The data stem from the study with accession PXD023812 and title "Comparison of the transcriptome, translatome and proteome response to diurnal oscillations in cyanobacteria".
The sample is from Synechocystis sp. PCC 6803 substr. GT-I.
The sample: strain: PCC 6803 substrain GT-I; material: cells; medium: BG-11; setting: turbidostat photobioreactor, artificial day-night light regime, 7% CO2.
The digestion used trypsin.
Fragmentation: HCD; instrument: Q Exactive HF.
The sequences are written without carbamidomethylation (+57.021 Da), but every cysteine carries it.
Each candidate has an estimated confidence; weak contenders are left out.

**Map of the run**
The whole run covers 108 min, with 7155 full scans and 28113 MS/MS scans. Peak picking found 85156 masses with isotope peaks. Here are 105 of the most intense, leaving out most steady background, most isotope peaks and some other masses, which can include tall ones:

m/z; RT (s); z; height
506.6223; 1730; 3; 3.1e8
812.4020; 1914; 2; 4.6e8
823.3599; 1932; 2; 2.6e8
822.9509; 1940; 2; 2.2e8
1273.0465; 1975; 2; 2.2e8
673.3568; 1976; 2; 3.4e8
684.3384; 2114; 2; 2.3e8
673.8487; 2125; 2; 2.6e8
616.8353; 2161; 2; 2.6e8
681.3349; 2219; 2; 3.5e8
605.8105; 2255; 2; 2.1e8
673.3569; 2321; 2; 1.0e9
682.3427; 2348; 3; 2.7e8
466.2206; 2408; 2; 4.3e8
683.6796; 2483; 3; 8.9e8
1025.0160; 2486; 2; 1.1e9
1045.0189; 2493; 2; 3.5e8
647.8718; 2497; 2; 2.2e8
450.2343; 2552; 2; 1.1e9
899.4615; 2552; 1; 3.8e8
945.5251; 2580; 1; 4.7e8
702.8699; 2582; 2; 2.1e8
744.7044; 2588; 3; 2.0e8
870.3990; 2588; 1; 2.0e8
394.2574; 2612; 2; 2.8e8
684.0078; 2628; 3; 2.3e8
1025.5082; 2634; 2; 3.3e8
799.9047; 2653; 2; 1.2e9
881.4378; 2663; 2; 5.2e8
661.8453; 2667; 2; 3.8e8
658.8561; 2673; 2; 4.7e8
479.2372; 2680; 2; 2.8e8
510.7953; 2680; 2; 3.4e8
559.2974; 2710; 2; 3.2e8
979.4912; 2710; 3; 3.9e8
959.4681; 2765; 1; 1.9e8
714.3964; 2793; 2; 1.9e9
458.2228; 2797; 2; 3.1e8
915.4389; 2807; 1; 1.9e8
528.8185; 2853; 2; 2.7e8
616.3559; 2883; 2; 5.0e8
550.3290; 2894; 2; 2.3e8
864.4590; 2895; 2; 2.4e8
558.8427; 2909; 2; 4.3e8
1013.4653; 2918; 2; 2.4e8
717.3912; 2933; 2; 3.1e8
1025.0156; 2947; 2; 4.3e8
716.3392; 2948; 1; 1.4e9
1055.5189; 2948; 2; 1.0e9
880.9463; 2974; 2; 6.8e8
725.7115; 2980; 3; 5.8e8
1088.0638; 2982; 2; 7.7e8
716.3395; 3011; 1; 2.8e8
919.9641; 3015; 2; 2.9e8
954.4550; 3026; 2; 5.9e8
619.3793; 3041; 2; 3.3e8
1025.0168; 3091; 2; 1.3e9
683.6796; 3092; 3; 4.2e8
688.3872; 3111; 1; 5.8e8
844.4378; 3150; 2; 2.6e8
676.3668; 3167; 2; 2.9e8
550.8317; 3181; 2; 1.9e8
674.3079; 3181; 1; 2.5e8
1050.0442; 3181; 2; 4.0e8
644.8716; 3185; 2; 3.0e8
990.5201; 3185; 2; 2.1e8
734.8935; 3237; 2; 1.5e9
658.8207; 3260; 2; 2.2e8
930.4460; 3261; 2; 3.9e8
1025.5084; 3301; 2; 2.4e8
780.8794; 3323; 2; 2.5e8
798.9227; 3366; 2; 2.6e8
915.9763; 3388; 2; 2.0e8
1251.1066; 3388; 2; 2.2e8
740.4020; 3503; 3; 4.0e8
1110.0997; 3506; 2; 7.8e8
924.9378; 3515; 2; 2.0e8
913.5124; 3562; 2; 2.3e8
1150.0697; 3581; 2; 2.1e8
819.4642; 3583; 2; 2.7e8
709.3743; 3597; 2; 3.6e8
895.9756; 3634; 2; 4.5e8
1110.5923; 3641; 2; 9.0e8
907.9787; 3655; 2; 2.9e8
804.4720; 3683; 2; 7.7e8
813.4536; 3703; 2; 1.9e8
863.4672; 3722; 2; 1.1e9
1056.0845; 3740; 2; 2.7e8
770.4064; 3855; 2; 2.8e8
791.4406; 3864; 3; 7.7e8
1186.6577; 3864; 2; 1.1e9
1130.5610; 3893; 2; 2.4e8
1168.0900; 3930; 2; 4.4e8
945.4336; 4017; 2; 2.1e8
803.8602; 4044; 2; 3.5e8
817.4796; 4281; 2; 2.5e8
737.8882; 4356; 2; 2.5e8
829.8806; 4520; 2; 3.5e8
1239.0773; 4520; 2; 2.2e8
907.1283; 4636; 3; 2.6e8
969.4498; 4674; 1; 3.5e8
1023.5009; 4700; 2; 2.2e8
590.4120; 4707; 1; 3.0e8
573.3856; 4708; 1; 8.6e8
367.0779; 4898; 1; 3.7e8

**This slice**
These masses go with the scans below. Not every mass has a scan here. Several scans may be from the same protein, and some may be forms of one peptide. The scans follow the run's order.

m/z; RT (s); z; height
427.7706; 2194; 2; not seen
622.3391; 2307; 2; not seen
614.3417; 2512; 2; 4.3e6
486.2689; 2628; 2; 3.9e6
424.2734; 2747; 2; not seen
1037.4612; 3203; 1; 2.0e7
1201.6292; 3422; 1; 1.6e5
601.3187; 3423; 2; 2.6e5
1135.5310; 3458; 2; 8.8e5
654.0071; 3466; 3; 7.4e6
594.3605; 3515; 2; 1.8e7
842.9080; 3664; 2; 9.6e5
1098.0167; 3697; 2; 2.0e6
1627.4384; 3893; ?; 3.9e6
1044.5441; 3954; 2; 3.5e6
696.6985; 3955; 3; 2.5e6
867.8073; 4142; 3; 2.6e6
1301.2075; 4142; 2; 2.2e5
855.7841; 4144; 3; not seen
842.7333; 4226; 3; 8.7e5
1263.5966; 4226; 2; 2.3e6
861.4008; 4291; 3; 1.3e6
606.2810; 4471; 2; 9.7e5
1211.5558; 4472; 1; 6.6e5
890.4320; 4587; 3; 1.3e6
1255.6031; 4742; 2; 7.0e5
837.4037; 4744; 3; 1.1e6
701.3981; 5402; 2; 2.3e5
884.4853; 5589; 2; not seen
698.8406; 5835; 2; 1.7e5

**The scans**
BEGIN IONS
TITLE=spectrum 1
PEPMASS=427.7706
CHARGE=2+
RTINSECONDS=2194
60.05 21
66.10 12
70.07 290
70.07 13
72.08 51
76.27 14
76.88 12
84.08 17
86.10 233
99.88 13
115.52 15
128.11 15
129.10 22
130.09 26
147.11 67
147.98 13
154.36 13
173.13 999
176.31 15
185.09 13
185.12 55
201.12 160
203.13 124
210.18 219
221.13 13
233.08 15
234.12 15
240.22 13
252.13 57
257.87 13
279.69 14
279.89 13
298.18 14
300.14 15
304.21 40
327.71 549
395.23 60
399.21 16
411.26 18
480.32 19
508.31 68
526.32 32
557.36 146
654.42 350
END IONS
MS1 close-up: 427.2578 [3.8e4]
Proposed peptide: SLPPSILK (very likely, 90%)
Peak annotations: a1 = 60.05 | imm(P) = 70.07 | imm(K-NH3) = 84.08 | imm(L/I) = 86.10 | y1-H2O = 129.10 | y1-NH3 = 130.09 | y1 = 147.11 | a2 = 173.13 | internal PS = 185.09 | b2 = 201.12 | b3 = 298.18 | y6^2 = 327.71 | b4 = 395.23 | internal PSIL = 411.26 | internal PPSIL = 508.31 | y5 = 557.36 | y6 = 654.42

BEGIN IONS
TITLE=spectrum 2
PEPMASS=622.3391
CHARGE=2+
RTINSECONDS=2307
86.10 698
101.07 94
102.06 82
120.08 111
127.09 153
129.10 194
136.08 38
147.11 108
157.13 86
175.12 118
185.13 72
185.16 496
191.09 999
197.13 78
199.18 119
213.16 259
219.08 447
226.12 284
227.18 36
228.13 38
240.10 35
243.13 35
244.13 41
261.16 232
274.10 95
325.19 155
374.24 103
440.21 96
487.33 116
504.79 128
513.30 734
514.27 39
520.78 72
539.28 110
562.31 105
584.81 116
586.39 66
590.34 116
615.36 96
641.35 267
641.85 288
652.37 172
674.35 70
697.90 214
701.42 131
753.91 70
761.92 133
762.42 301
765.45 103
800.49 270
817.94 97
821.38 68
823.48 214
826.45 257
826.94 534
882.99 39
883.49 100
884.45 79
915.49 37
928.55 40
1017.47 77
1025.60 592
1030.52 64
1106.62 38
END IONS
Proposed peptide: M[+15.9949]APQVDVLINK (near certain, 99%)
Peak annotations: imm(L/I) = 86.10 | imm(Q) = 101.07 | y1-H2O = 129.10 | y1 = 147.11 | internal VL-CO = 185.16 | a2 = 191.09 | internal LI-CO = 199.18 | internal VL = 213.16 | b2 = 219.08 | internal PQ = 226.12 | internal LI = 227.18 | internal QV = 228.13 | y2-NH3 = 244.13 | y2 = 261.16 | internal PQV = 325.19 | y3 = 374.24 | internal PQVD = 440.21 | y4 = 487.33 | y9-NH3^2 = 504.79 | y9^2 = 513.30 | internal PQVDV = 539.28 | y5 = 586.39 | p-CH4SO^2 = 590.34 | internal PQVDVL = 652.37 | y6 = 701.42 | y7 = 800.49 | y8 = 928.55 | y9 = 1025.60

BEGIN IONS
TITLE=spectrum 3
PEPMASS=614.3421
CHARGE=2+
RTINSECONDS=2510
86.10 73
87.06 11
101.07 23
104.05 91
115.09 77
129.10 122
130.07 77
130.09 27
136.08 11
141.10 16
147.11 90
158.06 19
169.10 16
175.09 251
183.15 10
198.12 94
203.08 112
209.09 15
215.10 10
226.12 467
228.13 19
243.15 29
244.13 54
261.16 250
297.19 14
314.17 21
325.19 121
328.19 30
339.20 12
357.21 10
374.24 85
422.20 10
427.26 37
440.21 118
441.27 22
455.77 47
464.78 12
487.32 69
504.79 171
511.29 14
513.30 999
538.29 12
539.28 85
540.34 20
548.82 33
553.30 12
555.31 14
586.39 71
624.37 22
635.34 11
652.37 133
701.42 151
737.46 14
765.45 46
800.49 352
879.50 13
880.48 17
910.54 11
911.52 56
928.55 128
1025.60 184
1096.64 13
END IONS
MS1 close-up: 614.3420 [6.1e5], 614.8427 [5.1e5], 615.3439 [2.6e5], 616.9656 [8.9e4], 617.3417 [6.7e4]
Compared with scan 2, the neutral mass is about 15.99 Da lighter. Recurring here: scan 2's y3, y4, y5, y6, y7, y8, y9 and y9^2. Shifted by that mass: scan 2's b2 to 203.08.
Proposed peptide: MAPQVDVLINK (near certain, 99%)
Peak annotations: imm(L/I) = 86.10 | imm(N) = 87.06 | imm(Q) = 101.07 | imm(M) = 104.05 | y1-H2O = 129.10 | y1-NH3 = 130.09 | internal AP-CO = 141.10 | y1 = 147.11 | internal AP = 169.10 | a2 = 175.09 | internal PQ-CO = 198.12 | b2 = 203.08 | internal VD = 215.10 | internal PQ = 226.12 | internal QV = 228.13 | y2-H2O = 243.15 | y2-NH3 = 244.13 | y2 = 261.16 | internal VDV = 314.17 | internal PQV = 325.19 | internal DVL = 328.19 | y3-NH3 = 357.21 | y3 = 374.24 | internal VDVL = 427.26 | internal PQVD = 440.21 | internal DVLI = 441.27 | y8-H2O^2 = 455.77 | y8^2 = 464.78 | y4 = 487.32 | y9-NH3^2 = 504.79 | y9^2 = 513.30 | internal PQVDV = 539.28 | y10^2 = 548.82 | y5 = 586.39 | internal PQVDVL = 652.37 | y6 = 701.42 | y7 = 800.49 | y8-H2O = 910.54 | y8-NH3 = 911.52 | y8 = 928.55 | y9 = 1025.60 | y10 = 1096.64

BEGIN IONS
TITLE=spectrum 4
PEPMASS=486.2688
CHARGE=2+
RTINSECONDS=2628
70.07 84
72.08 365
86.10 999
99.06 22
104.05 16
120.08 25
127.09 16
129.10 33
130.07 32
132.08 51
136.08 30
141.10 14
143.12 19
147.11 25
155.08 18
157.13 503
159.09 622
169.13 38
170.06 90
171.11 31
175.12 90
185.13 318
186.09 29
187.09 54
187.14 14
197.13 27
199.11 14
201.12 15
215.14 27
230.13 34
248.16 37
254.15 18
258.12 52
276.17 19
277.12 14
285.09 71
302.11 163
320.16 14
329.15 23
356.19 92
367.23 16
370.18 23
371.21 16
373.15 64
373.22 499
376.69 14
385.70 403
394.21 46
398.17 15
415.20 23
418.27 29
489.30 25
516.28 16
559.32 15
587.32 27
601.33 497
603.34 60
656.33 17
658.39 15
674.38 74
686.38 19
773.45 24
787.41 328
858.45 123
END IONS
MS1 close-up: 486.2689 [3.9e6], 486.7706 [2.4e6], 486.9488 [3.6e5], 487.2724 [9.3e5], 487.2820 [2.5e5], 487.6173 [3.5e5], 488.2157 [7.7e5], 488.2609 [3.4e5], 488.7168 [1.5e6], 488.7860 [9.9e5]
Proposed peptide: LAWDIPTR (near certain, 99%)
Peak annotations: imm(P) = 70.07 | imm(L/I) = 86.10 | a2 = 157.13 | imm(W) = 159.09 | internal PT-CO = 171.11 | y1 = 175.12 | b2 = 185.13 | internal PT = 199.11 | internal AW-CO = 230.13 | internal AW = 258.12 | y2 = 276.17 | internal WD = 302.11 | y3-NH3 = 356.19 | b3 = 371.21 | internal AWD = 373.15 | y3 = 373.22 | y6-NH3^2 = 385.70 | y6^2 = 394.21 | internal WDI = 415.20 | y5 = 601.33 | y6 = 787.41 | y7 = 858.45

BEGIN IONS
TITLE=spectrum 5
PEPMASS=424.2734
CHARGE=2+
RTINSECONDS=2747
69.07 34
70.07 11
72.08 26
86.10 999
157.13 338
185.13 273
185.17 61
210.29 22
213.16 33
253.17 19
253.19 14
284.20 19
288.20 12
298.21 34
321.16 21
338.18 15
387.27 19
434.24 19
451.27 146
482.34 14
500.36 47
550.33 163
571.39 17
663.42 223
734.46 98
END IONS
Proposed peptide: IALVLRY (near certain, 99%)
Peak annotations: imm(V) = 72.08 | imm(L/I) = 86.10 | a2 = 157.13 | b2 = 185.13 | internal LV-CO = 185.17 | internal LV = 213.16 | internal ALV = 284.20 | b3 = 298.21 | y2-NH3 = 321.16 | y2 = 338.18 | y3-NH3 = 434.24 | y3 = 451.27 | internal LVLR = 482.34 | y4 = 550.33 | y5 = 663.42 | y6 = 734.46

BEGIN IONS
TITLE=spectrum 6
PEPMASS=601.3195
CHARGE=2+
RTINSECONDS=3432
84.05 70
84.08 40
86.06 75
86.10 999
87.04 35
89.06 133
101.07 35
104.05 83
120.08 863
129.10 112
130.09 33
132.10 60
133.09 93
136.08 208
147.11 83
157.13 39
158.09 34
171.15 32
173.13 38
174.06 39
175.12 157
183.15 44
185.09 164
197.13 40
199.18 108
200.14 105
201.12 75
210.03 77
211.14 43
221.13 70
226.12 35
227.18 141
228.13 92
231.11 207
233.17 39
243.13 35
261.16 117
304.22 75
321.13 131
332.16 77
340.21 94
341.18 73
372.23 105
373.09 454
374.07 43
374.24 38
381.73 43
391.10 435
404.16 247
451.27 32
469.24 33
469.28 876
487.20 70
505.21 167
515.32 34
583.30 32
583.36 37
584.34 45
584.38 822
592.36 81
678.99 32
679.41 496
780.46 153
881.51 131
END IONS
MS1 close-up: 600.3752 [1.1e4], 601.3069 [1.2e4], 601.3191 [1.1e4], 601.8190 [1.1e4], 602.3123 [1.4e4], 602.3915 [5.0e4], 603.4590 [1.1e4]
Proposed peptide: [+42.0106]-MFTTPLPPQK (near certain, 99%)
Peak annotations: imm(Q-NH3) = 84.05 | imm(K-NH3) = 84.08 | imm(L/I) = 86.10 | imm(Q) = 101.07 | imm(M) = 104.05 | imm(F) = 120.08 | y1-H2O = 129.10 | y1-NH3 = 130.09 | y1 = 147.11 | b1 = 174.06 | internal PL-CO = 183.15 | internal PL = 211.14 | internal PQ = 226.12 | b2 = 321.13 | y6^2 = 340.21 | y3 = 372.23 | y7-H2O^2 = 381.73 | b3-H2O = 404.16 | y4-H2O = 451.27 | y4 = 469.28 | b4-H2O = 505.21 | y6 = 679.41 | y7 = 780.46 | y8 = 881.51

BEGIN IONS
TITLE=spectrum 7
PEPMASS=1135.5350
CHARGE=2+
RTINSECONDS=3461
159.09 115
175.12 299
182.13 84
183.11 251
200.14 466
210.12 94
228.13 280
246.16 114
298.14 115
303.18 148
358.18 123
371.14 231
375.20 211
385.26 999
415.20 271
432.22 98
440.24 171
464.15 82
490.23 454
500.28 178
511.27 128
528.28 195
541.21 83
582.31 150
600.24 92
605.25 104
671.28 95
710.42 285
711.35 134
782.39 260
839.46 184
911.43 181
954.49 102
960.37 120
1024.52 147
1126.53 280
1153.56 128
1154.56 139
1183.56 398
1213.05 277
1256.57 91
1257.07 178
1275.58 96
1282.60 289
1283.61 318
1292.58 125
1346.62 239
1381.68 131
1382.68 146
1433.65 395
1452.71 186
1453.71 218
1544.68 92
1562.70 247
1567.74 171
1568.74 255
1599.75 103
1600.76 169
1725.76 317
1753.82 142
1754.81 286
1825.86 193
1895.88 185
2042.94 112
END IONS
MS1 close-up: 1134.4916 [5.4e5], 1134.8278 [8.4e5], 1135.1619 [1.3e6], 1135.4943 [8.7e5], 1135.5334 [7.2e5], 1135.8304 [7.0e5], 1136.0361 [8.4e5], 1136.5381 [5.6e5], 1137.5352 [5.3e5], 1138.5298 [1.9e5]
Proposed peptide: QVFGLYESYGGDDEPIDPLR (near certain, 99%)
Peak annotations: y1 = 175.12 | a2 = 200.14 | b2-H2O = 210.12 | b2 = 228.13 | b3-NH3 = 358.18 | b3 = 375.20 | y3 = 385.26 | b4-NH3 = 415.20 | b4 = 432.22 | y4 = 500.28 | b5-NH3 = 528.28 | y6 = 710.42 | y7 = 839.46 | y8 = 954.49 | y10 = 1126.53 | y11 = 1183.56 | y12 = 1346.62 | y13 = 1433.65 | y14-H2O = 1544.68 | y14 = 1562.70 | y15 = 1725.76 | y17 = 1895.88 | y18 = 2042.94

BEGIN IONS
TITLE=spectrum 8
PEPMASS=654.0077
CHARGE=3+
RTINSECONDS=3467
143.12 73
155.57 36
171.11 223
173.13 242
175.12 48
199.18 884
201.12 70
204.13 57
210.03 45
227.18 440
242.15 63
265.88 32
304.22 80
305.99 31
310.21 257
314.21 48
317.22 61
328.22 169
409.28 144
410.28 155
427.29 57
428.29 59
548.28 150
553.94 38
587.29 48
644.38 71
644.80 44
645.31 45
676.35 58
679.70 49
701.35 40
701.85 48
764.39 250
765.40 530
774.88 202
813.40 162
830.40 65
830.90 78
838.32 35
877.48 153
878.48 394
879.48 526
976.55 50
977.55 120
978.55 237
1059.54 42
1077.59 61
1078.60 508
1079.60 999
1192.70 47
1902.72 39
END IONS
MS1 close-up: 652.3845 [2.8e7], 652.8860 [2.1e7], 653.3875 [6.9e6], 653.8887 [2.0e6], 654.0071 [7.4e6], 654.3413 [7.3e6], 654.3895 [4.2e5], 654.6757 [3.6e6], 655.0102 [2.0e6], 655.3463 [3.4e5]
Proposed peptide: VALQFLDNFVHQPFER (very likely, 90%)
Peak annotations: a2 = 143.12 | b2 = 171.11 | y1 = 175.12 | y4 = 548.28 | y9^2 = 587.29 | y10^2 = 644.80 | y5 = 676.35 | y11^2 = 701.35 | y11^2+i = 701.85 | y12^2 = 774.88 | y6 = 813.40 | y13-NH3^2 = 830.40 | y13-NH3^2+i = 830.90 | y8 = 1059.54

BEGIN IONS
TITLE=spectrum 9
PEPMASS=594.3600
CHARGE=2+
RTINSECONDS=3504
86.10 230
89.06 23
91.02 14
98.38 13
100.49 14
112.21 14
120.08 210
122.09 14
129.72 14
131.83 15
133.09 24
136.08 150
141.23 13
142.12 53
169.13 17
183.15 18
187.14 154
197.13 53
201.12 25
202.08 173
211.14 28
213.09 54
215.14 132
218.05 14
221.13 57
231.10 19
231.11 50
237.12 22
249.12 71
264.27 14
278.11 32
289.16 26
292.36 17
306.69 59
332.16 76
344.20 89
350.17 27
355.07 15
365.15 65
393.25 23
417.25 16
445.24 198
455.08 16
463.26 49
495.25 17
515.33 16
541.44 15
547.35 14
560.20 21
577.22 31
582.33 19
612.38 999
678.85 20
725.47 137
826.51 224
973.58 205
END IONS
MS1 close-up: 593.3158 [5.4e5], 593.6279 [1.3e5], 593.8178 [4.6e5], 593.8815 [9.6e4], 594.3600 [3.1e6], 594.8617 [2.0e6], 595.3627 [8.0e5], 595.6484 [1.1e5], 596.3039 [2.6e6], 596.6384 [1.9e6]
Proposed peptide: LTFTIPLINR (near certain, 99%)
Peak annotations: imm(L/I) = 86.10 | imm(F) = 120.08 | internal IP-CO = 183.15 | a2 = 187.14 | b2-H2O = 197.13 | internal IP = 211.14 | b2 = 215.14 | internal TF-CO = 221.13 | internal TF-H2O = 231.11 | internal TF = 249.12 | y2 = 289.16 | y5^2 = 306.69 | internal TFT-H2O = 332.16 | b3-H2O = 344.20 | internal TFT = 350.17 | b4-H2O = 445.24 | b4 = 463.26 | y4 = 515.33 | y5 = 612.38 | y6 = 725.47 | y7 = 826.51 | y8 = 973.58

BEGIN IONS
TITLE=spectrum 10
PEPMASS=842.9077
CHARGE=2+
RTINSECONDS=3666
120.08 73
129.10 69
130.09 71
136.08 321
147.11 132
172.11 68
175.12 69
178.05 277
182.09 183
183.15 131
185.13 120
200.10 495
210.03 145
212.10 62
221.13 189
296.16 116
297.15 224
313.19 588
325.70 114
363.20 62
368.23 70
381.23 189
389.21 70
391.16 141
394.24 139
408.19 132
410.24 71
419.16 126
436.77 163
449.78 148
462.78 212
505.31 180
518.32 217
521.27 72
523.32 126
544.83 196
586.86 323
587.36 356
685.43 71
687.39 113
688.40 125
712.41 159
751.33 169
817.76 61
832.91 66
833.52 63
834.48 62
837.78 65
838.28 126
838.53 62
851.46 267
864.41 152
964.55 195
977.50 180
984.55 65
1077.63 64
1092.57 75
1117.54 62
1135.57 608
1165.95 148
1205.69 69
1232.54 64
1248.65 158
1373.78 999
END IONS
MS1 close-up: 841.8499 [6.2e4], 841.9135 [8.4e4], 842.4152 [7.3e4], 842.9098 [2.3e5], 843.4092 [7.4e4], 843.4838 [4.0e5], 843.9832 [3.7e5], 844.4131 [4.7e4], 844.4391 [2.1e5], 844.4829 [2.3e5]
Proposed peptide: EGSYLGTLIDDLCTK (near certain, 99%)
Peak annotations: y1-H2O = 129.10 | y1-NH3 = 130.09 | imm(Y) = 136.08 | y1 = 147.11 | y3-NH3 = 391.16 | y3 = 408.19 | b4-H2O = 419.16 | y4 = 521.27 | y6 = 751.33 | y7 = 864.41 | y8 = 977.50 | y10 = 1135.57 | y11 = 1248.65

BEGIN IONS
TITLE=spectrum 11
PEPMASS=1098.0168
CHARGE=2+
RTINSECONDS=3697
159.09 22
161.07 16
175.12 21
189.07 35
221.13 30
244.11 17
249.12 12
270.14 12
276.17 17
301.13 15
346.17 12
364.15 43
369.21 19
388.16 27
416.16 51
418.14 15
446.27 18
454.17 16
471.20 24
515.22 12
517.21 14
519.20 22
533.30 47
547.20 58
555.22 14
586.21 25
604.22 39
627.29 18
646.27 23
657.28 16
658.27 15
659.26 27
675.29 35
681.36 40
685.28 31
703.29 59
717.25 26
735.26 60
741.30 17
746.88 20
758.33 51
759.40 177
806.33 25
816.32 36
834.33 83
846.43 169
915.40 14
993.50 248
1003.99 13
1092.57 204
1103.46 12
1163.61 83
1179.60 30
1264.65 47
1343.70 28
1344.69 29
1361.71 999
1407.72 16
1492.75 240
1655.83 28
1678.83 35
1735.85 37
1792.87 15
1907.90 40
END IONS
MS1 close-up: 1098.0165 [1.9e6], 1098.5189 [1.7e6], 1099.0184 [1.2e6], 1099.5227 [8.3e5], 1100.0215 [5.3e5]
Proposed peptide: GMVN[+0.9840]GGWMPTAVFSPESGITR (near certain, 99%)
Peak annotations: imm(W) = 159.09 | a2 = 161.07 | y1 = 175.12 | b2 = 189.07 | internal GW = 244.11 | internal PTA = 270.14 | y2 = 276.17 | internal GGW = 301.13 | internal PTAV = 369.21 | internal N[+0.9840]GGW = 416.16 | y4 = 446.27 | b6 = 517.21 | y5 = 533.30 | a7 = 675.29 | y13^2 = 681.36 | b7-H2O = 685.28 | b7 = 703.29 | y14^2 = 746.88 | y7 = 759.40 | a8 = 806.33 | b8-H2O = 816.32 | b8 = 834.33 | y8 = 846.43 | y9 = 993.50 | y19^2 = 1003.99 | y10 = 1092.57 | b11 = 1103.46 | y11 = 1163.61 | y12 = 1264.65 | y13-H2O = 1343.70 | y13-H2O+i = 1344.69 | y13 = 1361.71 | y14 = 1492.75 | y15 = 1678.83 | y16 = 1735.85 | y17 = 1792.87 | y18 = 1907.90

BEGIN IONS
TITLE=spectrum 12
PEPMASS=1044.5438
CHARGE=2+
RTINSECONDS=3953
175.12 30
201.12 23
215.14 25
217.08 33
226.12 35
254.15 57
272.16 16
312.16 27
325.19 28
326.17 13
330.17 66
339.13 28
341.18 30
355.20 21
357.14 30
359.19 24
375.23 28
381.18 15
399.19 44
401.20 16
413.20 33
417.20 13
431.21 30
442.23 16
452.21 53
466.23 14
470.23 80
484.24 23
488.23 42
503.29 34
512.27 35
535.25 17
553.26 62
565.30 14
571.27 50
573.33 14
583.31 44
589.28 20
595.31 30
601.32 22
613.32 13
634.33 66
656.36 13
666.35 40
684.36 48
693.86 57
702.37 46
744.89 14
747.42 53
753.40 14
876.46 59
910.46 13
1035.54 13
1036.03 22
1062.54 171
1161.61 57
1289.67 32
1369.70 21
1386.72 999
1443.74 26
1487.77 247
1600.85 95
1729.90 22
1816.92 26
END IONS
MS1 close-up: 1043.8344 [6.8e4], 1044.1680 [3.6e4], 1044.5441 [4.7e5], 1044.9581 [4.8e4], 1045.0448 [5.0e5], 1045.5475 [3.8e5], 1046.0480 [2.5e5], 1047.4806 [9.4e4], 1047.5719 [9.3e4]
Proposed peptide: ASISELTPQVWEIMQTVR (near certain, 99%)
Peak annotations: y1 = 175.12 | internal SI = 201.12 | internal LT = 215.14 | internal SE = 217.08 | internal PQ = 226.12 | b3-H2O = 254.15 | b3 = 272.16 | internal ISE-H2O = 312.16 | internal PQV = 325.19 | internal ISE = 330.17 | b4-H2O = 341.18 | b4 = 359.19 | y3 = 375.23 | internal SISE = 417.20 | internal SELT = 431.21 | b5-H2O = 470.23 | b5 = 488.23 | y4 = 503.29 | a6 = 573.33 | b6-H2O = 583.31 | b6 = 601.32 | y5 = 634.33 | b7-H2O = 684.36 | y11^2 = 693.86 | b7 = 702.37 | y6 = 747.42 | internal PQVWEI = 753.40 | y7 = 876.46 | p-H2O^2 = 1035.54 | p-NH3^2 = 1036.03 | y8 = 1062.54 | y9 = 1161.61 | y10 = 1289.67 | y11-NH3 = 1369.70 | y11 = 1386.72 | y12 = 1487.77 | y13 = 1600.85 | y14 = 1729.90 | y15 = 1816.92

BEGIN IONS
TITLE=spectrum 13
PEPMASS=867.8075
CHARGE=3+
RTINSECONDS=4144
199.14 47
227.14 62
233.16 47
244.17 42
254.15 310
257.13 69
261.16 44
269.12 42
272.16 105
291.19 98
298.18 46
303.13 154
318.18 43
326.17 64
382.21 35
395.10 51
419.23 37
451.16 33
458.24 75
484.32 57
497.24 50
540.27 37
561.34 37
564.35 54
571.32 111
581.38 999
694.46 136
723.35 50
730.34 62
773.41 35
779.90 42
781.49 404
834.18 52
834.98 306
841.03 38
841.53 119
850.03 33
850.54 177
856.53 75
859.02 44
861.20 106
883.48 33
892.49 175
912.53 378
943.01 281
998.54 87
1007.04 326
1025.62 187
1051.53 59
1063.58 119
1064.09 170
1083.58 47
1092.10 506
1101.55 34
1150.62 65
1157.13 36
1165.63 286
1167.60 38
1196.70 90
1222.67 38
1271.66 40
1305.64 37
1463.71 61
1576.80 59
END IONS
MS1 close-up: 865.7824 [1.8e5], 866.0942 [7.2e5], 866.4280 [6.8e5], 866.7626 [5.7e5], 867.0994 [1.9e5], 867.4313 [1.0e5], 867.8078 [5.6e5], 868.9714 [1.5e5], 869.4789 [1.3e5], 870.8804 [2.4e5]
Proposed peptide: GTIFGLQTN[+0.9840]GRTESILMSLPPLVR (near certain, 99%)
Peak annotations: internal IF-CO = 233.16 | a3 = 244.17 | b3-H2O = 254.15 | internal IF = 261.16 | b3 = 272.16 | y5^2 = 291.19 | internal SLP = 298.18 | internal IFG = 318.18 | b4 = 419.23 | b5-H2O = 458.24 | y4 = 484.32 | y10-NH3^2 = 561.34 | y5-NH3 = 564.35 | b6-H2O = 571.32 | y5 = 581.38 | y6 = 694.46 | b14-H2O^2 = 723.35 | b15-H2O^2 = 779.90 | y7 = 781.49 | y15^2 = 834.98 | y16-H2O^2 = 883.48 | y16^2 = 892.49 | y8 = 912.53 | y17^2 = 943.01 | y18-NH3^2 = 998.54 | y18^2 = 1007.04 | y9 = 1025.62 | y19^2 = 1063.58 | y19^2+i = 1064.09 | y20-NH3^2 = 1083.58 | y20^2 = 1092.10 | y21-NH3^2 = 1157.13 | y21^2 = 1165.63 | b14 = 1463.71 | b15 = 1576.80

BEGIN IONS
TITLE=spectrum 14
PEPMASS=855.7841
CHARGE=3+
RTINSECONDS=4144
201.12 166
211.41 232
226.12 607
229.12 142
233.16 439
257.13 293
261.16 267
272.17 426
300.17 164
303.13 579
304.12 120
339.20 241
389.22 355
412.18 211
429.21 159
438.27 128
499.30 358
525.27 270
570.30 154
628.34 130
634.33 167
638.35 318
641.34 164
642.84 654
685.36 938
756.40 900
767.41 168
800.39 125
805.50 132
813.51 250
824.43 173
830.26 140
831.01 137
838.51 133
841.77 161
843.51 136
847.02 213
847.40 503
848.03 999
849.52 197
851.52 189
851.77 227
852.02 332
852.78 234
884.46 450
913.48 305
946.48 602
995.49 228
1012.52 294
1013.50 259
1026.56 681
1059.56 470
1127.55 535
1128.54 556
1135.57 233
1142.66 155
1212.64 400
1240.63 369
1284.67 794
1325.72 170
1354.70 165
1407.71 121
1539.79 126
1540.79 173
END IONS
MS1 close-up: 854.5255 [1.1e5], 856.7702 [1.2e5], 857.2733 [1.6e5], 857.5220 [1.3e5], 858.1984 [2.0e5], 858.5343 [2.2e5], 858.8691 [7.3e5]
Proposed peptide: FIQPQGELIWLLDQQAGENLRP (near certain, 99%)
Peak annotations: a2 = 233.16 | b2 = 261.16 | y2 = 272.17 | internal IQP = 339.20 | b3 = 389.22 | internal PQGE = 412.18 | y4 = 499.30 | internal PQGEL = 525.27 | y5 = 628.34 | internal PQGELI = 638.35 | y6 = 685.36 | y7 = 756.40 | b7 = 800.39 | y8 = 884.46 | b8 = 913.48 | y9-NH3 = 995.49 | y9 = 1012.52 | b9 = 1026.56 | y10 = 1127.55 | y10+i = 1128.54 | b10 = 1212.64 | y11 = 1240.63 | b11 = 1325.72 | y13 = 1539.79 | y13+i = 1540.79

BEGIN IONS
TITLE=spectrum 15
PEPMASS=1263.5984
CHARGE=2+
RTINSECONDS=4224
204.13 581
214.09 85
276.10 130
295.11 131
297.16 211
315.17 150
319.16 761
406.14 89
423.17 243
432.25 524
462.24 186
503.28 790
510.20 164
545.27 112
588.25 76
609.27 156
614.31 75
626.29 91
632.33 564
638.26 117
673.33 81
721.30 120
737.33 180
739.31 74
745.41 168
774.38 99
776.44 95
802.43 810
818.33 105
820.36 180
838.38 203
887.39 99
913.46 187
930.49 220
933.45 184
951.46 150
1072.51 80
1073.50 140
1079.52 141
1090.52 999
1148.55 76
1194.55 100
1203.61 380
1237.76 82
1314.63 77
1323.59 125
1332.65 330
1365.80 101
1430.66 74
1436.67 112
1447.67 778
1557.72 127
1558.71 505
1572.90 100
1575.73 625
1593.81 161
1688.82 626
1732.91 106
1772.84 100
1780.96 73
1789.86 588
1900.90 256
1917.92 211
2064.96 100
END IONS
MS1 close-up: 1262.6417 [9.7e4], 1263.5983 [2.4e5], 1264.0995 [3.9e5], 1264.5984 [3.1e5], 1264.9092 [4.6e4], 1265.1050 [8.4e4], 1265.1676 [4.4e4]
Proposed peptide: VSQFM[+15.9949]QTLQDEICQGLEALDGK (near certain, 99%)
Peak annotations: y2 = 204.13 | internal M[+15.9949]Q = 276.10 | internal FM[+15.9949] = 295.11 | b3-H2O = 297.16 | b3 = 315.17 | y3 = 319.16 | internal QFM[+15.9949] = 423.17 | y4 = 432.25 | b4 = 462.24 | y5 = 503.28 | internal SQFM[+15.9949] = 510.20 | b5-CH4SO = 545.27 | b5 = 609.27 | y6-H2O = 614.31 | y6 = 632.33 | b6-CH4SO = 673.33 | b6 = 737.33 | y7 = 745.41 | b7-CH4SO = 774.38 | y8 = 802.43 | b7-H2O = 820.36 | b7 = 838.38 | y9-NH3 = 913.46 | y9 = 930.49 | b8-H2O = 933.45 | b8 = 951.46 | y10-H2O = 1072.51 | y10-NH3 = 1073.50 | b9 = 1079.52 | y10 = 1090.52 | b10 = 1194.55 | y11 = 1203.61 | y12-H2O = 1314.63 | b11 = 1323.59 | y12 = 1332.65 | y13-NH3 = 1430.66 | b12 = 1436.67 | y13 = 1447.67 | y14-H2O = 1557.72 | y14-NH3 = 1558.71 | y14 = 1575.73 | y15 = 1688.82 | y16-NH3 = 1772.84 | y16 = 1789.86 | y17-NH3 = 1900.90 | y17 = 1917.92 | y18 = 2064.96

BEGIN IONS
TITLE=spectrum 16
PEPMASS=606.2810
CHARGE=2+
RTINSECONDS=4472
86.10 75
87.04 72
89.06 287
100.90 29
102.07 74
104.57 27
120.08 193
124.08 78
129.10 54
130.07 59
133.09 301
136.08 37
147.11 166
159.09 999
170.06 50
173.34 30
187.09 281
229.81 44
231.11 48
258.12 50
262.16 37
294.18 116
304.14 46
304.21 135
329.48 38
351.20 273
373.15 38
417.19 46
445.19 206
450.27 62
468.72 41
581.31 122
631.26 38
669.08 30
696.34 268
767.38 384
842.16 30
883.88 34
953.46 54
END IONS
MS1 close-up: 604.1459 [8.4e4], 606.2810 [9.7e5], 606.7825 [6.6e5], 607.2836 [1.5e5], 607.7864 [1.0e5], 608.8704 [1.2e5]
Proposed peptide: [-17.0265]-QFWADMVGFK (near certain, 99%)
Peak annotations: imm(F) = 120.08 | y1-H2O = 129.10 | y1 = 147.11 | imm(W) = 159.09 | a2 = 231.11 | internal WA = 258.12 | y2 = 294.18 | y3 = 351.20 | internal WAD = 373.15 | a3 = 417.19 | b3 = 445.19 | y4 = 450.27 | y8-NH3^2 = 468.72 | y5 = 581.31 | b5 = 631.26 | y6 = 696.34 | y7 = 767.38 | y8 = 953.46

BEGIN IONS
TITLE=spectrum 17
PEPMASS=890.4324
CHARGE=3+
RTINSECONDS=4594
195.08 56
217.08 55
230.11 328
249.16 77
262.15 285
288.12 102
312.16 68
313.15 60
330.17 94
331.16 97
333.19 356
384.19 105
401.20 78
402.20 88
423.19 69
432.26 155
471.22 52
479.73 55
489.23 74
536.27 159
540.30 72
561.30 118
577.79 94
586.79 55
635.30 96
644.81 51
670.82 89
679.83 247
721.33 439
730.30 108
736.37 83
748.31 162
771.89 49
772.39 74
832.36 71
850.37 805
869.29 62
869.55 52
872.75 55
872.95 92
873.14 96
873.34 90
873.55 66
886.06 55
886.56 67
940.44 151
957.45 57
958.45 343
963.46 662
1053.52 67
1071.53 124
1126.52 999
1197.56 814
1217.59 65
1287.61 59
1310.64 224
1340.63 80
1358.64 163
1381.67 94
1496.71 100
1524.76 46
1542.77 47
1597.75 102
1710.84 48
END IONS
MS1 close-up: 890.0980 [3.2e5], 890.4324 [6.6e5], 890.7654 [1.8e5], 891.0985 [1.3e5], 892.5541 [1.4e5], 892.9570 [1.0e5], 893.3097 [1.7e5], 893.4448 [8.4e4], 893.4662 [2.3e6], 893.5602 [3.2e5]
Proposed peptide: TQTASN[+0.9840]GSPILTDALAYLECEVASR as its M+1 isotope (very likely, 90%)
Peak annotations: internal TD = 217.08 | b2 = 230.11 | y2 = 262.15 | internal TDA = 288.12 | internal LTD-H2O = 312.16 | b3-H2O = 313.15 | internal LTD = 330.17 | b3 = 331.16 | y3 = 333.19 | b4-H2O = 384.19 | internal LTDA = 401.20 | b4 = 402.20 | y4 = 432.26 | b5-H2O = 471.22 | b5 = 489.23 | internal PILTD = 540.30 | y5 = 561.30 | y6 = 721.33 | b8-H2O = 730.30 | b8 = 748.31 | y7-H2O = 832.36 | y7 = 850.37 | b10-H2O = 940.44 | b10 = 958.45 | y8 = 963.46 | b11-H2O = 1053.52 | b11 = 1071.53 | y9 = 1126.52 | y10 = 1197.56 | b13 = 1287.61 | y11 = 1310.64 | b14-H2O = 1340.63 | b14 = 1358.64 | y12 = 1381.67 | y13 = 1496.71 | b16-H2O = 1524.76 | b16 = 1542.77 | y14 = 1597.75 | y15 = 1710.84

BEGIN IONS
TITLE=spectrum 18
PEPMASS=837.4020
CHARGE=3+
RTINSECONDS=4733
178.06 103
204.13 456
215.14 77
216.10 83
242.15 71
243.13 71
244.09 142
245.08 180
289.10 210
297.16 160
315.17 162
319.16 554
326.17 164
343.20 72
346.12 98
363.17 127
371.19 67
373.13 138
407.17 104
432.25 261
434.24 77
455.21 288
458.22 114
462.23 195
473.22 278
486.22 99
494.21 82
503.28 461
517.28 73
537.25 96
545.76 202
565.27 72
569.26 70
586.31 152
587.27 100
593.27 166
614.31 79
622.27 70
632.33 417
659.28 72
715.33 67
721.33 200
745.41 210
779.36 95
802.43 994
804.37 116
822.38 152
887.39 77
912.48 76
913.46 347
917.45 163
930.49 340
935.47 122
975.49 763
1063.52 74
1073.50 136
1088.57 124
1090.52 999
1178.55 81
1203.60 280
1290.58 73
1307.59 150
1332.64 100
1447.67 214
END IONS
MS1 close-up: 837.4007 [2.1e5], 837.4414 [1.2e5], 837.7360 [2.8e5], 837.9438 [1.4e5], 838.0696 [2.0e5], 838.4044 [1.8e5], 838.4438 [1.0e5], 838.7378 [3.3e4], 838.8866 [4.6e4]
Against scan 15, this peptide measures about 16.00 Da lighter. The peaks in common include that scan's y6, y7, y8, y9, y10, y11, y12 and y13. Moved by the same mass: that scan's b5 to 593.27, b6 to 721.33, b7 to 822.38, b8 to 935.47, b9 to 1063.52.
Proposed peptide: VSQFMQTLQDEICQGLEALDGK (near certain, 99%)
Peak annotations: y2 = 204.13 | internal TL = 215.14 | internal SQ = 216.10 | internal LQ = 242.15 | internal EI = 243.13 | internal QD = 244.09 | internal DE = 245.08 | internal CQ = 289.10 | b3-H2O = 297.16 | b3 = 315.17 | y3 = 319.16 | internal QTL = 343.20 | internal CQG = 346.12 | internal SQF = 363.17 | internal GLEA = 371.19 | internal QDE = 373.13 | internal QFM = 407.17 | y4 = 432.25 | a4 = 434.24 | internal TLQD = 458.22 | b4 = 462.23 | internal LQDE = 486.22 | internal SQFM = 494.21 | y5 = 503.28 | y10-NH3^2 = 537.25 | y10^2 = 545.76 | b5 = 593.27 | y6-H2O = 614.31 | y6 = 632.33 | b6 = 721.33 | y7 = 745.41 | y14-H2O^2 = 779.36 | y8 = 802.43 | b7-H2O = 804.37 | b7 = 822.38 | y9-H2O = 912.48 | y9-NH3 = 913.46 | b8-H2O = 917.45 | y9 = 930.49 | b8 = 935.47 | b9 = 1063.52 | y10-NH3 = 1073.50 | y10 = 1090.52 | b10 = 1178.55 | y11 = 1203.60 | b11-NH3 = 1290.58 | b11 = 1307.59 | y12 = 1332.64 | y13 = 1447.67

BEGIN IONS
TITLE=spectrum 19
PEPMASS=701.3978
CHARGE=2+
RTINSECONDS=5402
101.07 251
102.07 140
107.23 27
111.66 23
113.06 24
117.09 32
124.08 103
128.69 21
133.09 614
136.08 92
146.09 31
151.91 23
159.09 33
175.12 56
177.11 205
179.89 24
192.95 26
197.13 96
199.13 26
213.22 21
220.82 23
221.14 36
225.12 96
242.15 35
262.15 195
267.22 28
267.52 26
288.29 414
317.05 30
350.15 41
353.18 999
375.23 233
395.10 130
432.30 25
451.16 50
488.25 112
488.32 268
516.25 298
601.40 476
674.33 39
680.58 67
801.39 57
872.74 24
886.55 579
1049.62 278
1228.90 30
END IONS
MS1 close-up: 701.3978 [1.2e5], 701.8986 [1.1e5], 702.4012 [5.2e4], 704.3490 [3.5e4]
Proposed peptide: [-17.0265]-QLQYWVLLLSR (near certain, 99%)
Peak annotations: imm(Q) = 101.07 | imm(Y) = 136.08 | imm(W) = 159.09 | y1 = 175.12 | a2 = 197.13 | b2 = 225.12 | internal LQ = 242.15 | y2 = 262.15 | internal YW = 350.15 | b3 = 353.18 | y3 = 375.23 | a4 = 488.25 | y4 = 488.32 | b4 = 516.25 | y5 = 601.40 | b6 = 801.39 | y7 = 886.55 | y8 = 1049.62

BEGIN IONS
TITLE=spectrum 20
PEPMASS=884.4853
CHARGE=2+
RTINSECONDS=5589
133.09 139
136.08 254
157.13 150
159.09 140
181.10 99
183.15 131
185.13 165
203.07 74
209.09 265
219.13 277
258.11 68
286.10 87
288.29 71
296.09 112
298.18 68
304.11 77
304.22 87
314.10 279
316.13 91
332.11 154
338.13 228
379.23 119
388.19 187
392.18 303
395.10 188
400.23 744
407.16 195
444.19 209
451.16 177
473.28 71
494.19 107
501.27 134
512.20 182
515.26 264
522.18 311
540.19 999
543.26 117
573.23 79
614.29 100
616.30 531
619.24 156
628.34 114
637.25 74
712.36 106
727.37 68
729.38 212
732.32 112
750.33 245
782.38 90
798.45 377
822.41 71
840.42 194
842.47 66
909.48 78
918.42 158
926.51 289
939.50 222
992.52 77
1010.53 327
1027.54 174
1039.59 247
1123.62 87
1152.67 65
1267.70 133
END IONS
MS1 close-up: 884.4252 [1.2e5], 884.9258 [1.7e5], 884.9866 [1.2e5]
Proposed peptide: [-17.0265]-QLYLDLLQGLIDPQR (near certain, 99%)
Peak annotations: imm(Y) = 136.08 | b3 = 388.19 | internal YLD = 392.18 | y3 = 400.23 | a4 = 473.28 | b4 = 501.27 | y4 = 515.26 | b5 = 616.30 | y5 = 628.34 | b6-NH3 = 712.36 | b6 = 729.38 | y7 = 798.45 | b7 = 842.47 | y8-NH3 = 909.48 | y8 = 926.51 | b9-NH3 = 1010.53 | b9 = 1027.54 | y9 = 1039.59 | b10-NH3 = 1123.62 | y10 = 1152.67 | y11 = 1267.70

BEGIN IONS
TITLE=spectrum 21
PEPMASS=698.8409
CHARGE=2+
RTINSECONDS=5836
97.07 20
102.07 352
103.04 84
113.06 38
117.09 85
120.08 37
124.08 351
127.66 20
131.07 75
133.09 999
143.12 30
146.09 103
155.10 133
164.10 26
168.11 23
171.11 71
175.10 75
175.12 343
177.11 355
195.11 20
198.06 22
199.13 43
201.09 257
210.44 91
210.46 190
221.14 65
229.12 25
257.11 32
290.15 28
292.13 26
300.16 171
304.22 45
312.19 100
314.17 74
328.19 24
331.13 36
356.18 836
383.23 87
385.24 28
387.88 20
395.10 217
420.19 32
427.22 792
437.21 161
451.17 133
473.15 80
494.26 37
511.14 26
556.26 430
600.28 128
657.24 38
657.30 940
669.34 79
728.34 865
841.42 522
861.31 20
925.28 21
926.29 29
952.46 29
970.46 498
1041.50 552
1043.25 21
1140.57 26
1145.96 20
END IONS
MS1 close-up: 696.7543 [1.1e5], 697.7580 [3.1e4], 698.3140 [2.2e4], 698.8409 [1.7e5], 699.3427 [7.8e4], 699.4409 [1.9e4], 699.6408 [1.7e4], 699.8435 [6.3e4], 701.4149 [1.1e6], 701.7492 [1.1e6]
Proposed peptide: no peptide assigned

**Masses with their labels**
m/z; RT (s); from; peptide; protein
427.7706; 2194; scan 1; SLPPSILK; hemF
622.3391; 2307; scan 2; M[+15.9949]APQVDVLINK; pgl
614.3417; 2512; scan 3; MAPQVDVLINK; pgl
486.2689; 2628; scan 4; LAWDIPTR; rfbE
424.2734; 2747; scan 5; IALVLRY; Sll1830 protein (P73120)
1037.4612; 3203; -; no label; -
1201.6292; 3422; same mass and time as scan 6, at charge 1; [+42.0106]-MFTTPLPPQK; dfa1
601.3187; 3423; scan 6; [+42.0106]-MFTTPLPPQK; dfa1
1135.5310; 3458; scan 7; QVFGLYESYGGDDEPIDPLR; dfa1
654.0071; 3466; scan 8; VALQFLDNFVHQPFER; dfa1
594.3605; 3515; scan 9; LTFTIPLINR; pgl
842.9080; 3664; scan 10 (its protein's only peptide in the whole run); EGSYLGTLIDDLCTK; mnmG (rests on one peptide)
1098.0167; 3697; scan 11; GMVN[+0.9840]GGWMPTAVFSPESGITR; rfbE
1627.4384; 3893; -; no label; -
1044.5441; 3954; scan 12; ASISELTPQVWEIMQTVR; Sll1830 protein (P73120)
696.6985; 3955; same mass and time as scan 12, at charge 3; ASISELTPQVWEIMQTVR; Sll1830 protein (P73120)
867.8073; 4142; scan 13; GTIFGLQTN[+0.9840]GRTESILMSLPPLVR; hemF
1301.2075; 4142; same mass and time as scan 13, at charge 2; GTIFGLQTN[+0.9840]GRTESILMSLPPLVR; hemF
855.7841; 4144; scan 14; FIQPQGELIWLLDQQAGENLRP; pgl
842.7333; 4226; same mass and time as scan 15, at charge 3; VSQFM[+15.9949]QTLQDEICQGLEALDGK; hemF
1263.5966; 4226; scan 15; VSQFM[+15.9949]QTLQDEICQGLEALDGK; hemF
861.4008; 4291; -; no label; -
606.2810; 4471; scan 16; [-17.0265]-QFWADMVGFK; rfbE
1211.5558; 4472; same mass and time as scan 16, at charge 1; [-17.0265]-QFWADMVGFK; rfbE
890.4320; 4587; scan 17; TQTASN[+0.9840]GSPILTDALAYLECEVASR as its M+1 isotope; dfa1
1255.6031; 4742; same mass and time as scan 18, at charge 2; VSQFMQTLQDEICQGLEALDGK; hemF
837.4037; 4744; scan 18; VSQFMQTLQDEICQGLEALDGK; hemF
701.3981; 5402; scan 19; [-17.0265]-QLQYWVLLLSR; Sll1830 protein (P73120)
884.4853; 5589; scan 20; [-17.0265]-QLYLDLLQGLIDPQR; dfa1
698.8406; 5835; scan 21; no label; -

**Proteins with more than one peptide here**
- Scans 1, 13, 15 and 18: 3 peptides of Oxygen-dependent coproporphyrinogen-III oxidase (hemF, P72848). These scans cover residues 24-45, 86-93 and 288-311 of its 340 residues.
- Scans 2, 3, 9 and 14: 3 peptides of 6-phosphogluconolactonase (pgl, P74618). These scans cover residues 1-11, 176-185 and 219-240 of its 240 residues.
- Scans 4, 11 and 16: 3 peptides of Perosamine synthetase (rfbE, P72893). These scans cover residues 221-230, 280-300 and 335-342 of its 378 residues.
- Scans 5, 12 and 19: 3 peptides of Sll1830 protein (sll1830, P73120). These scans cover residues 122-132, 234-251 and 352-358 of its 358 residues.
- Scans 6, 7, 8, 17 and 20: 5 peptides of Diflavin flavoprotein A 1 (dfa1, Q55393). These scans cover residues 1-10, 70-84, 118-133, 345-364 and 513-537 of its 573 residues.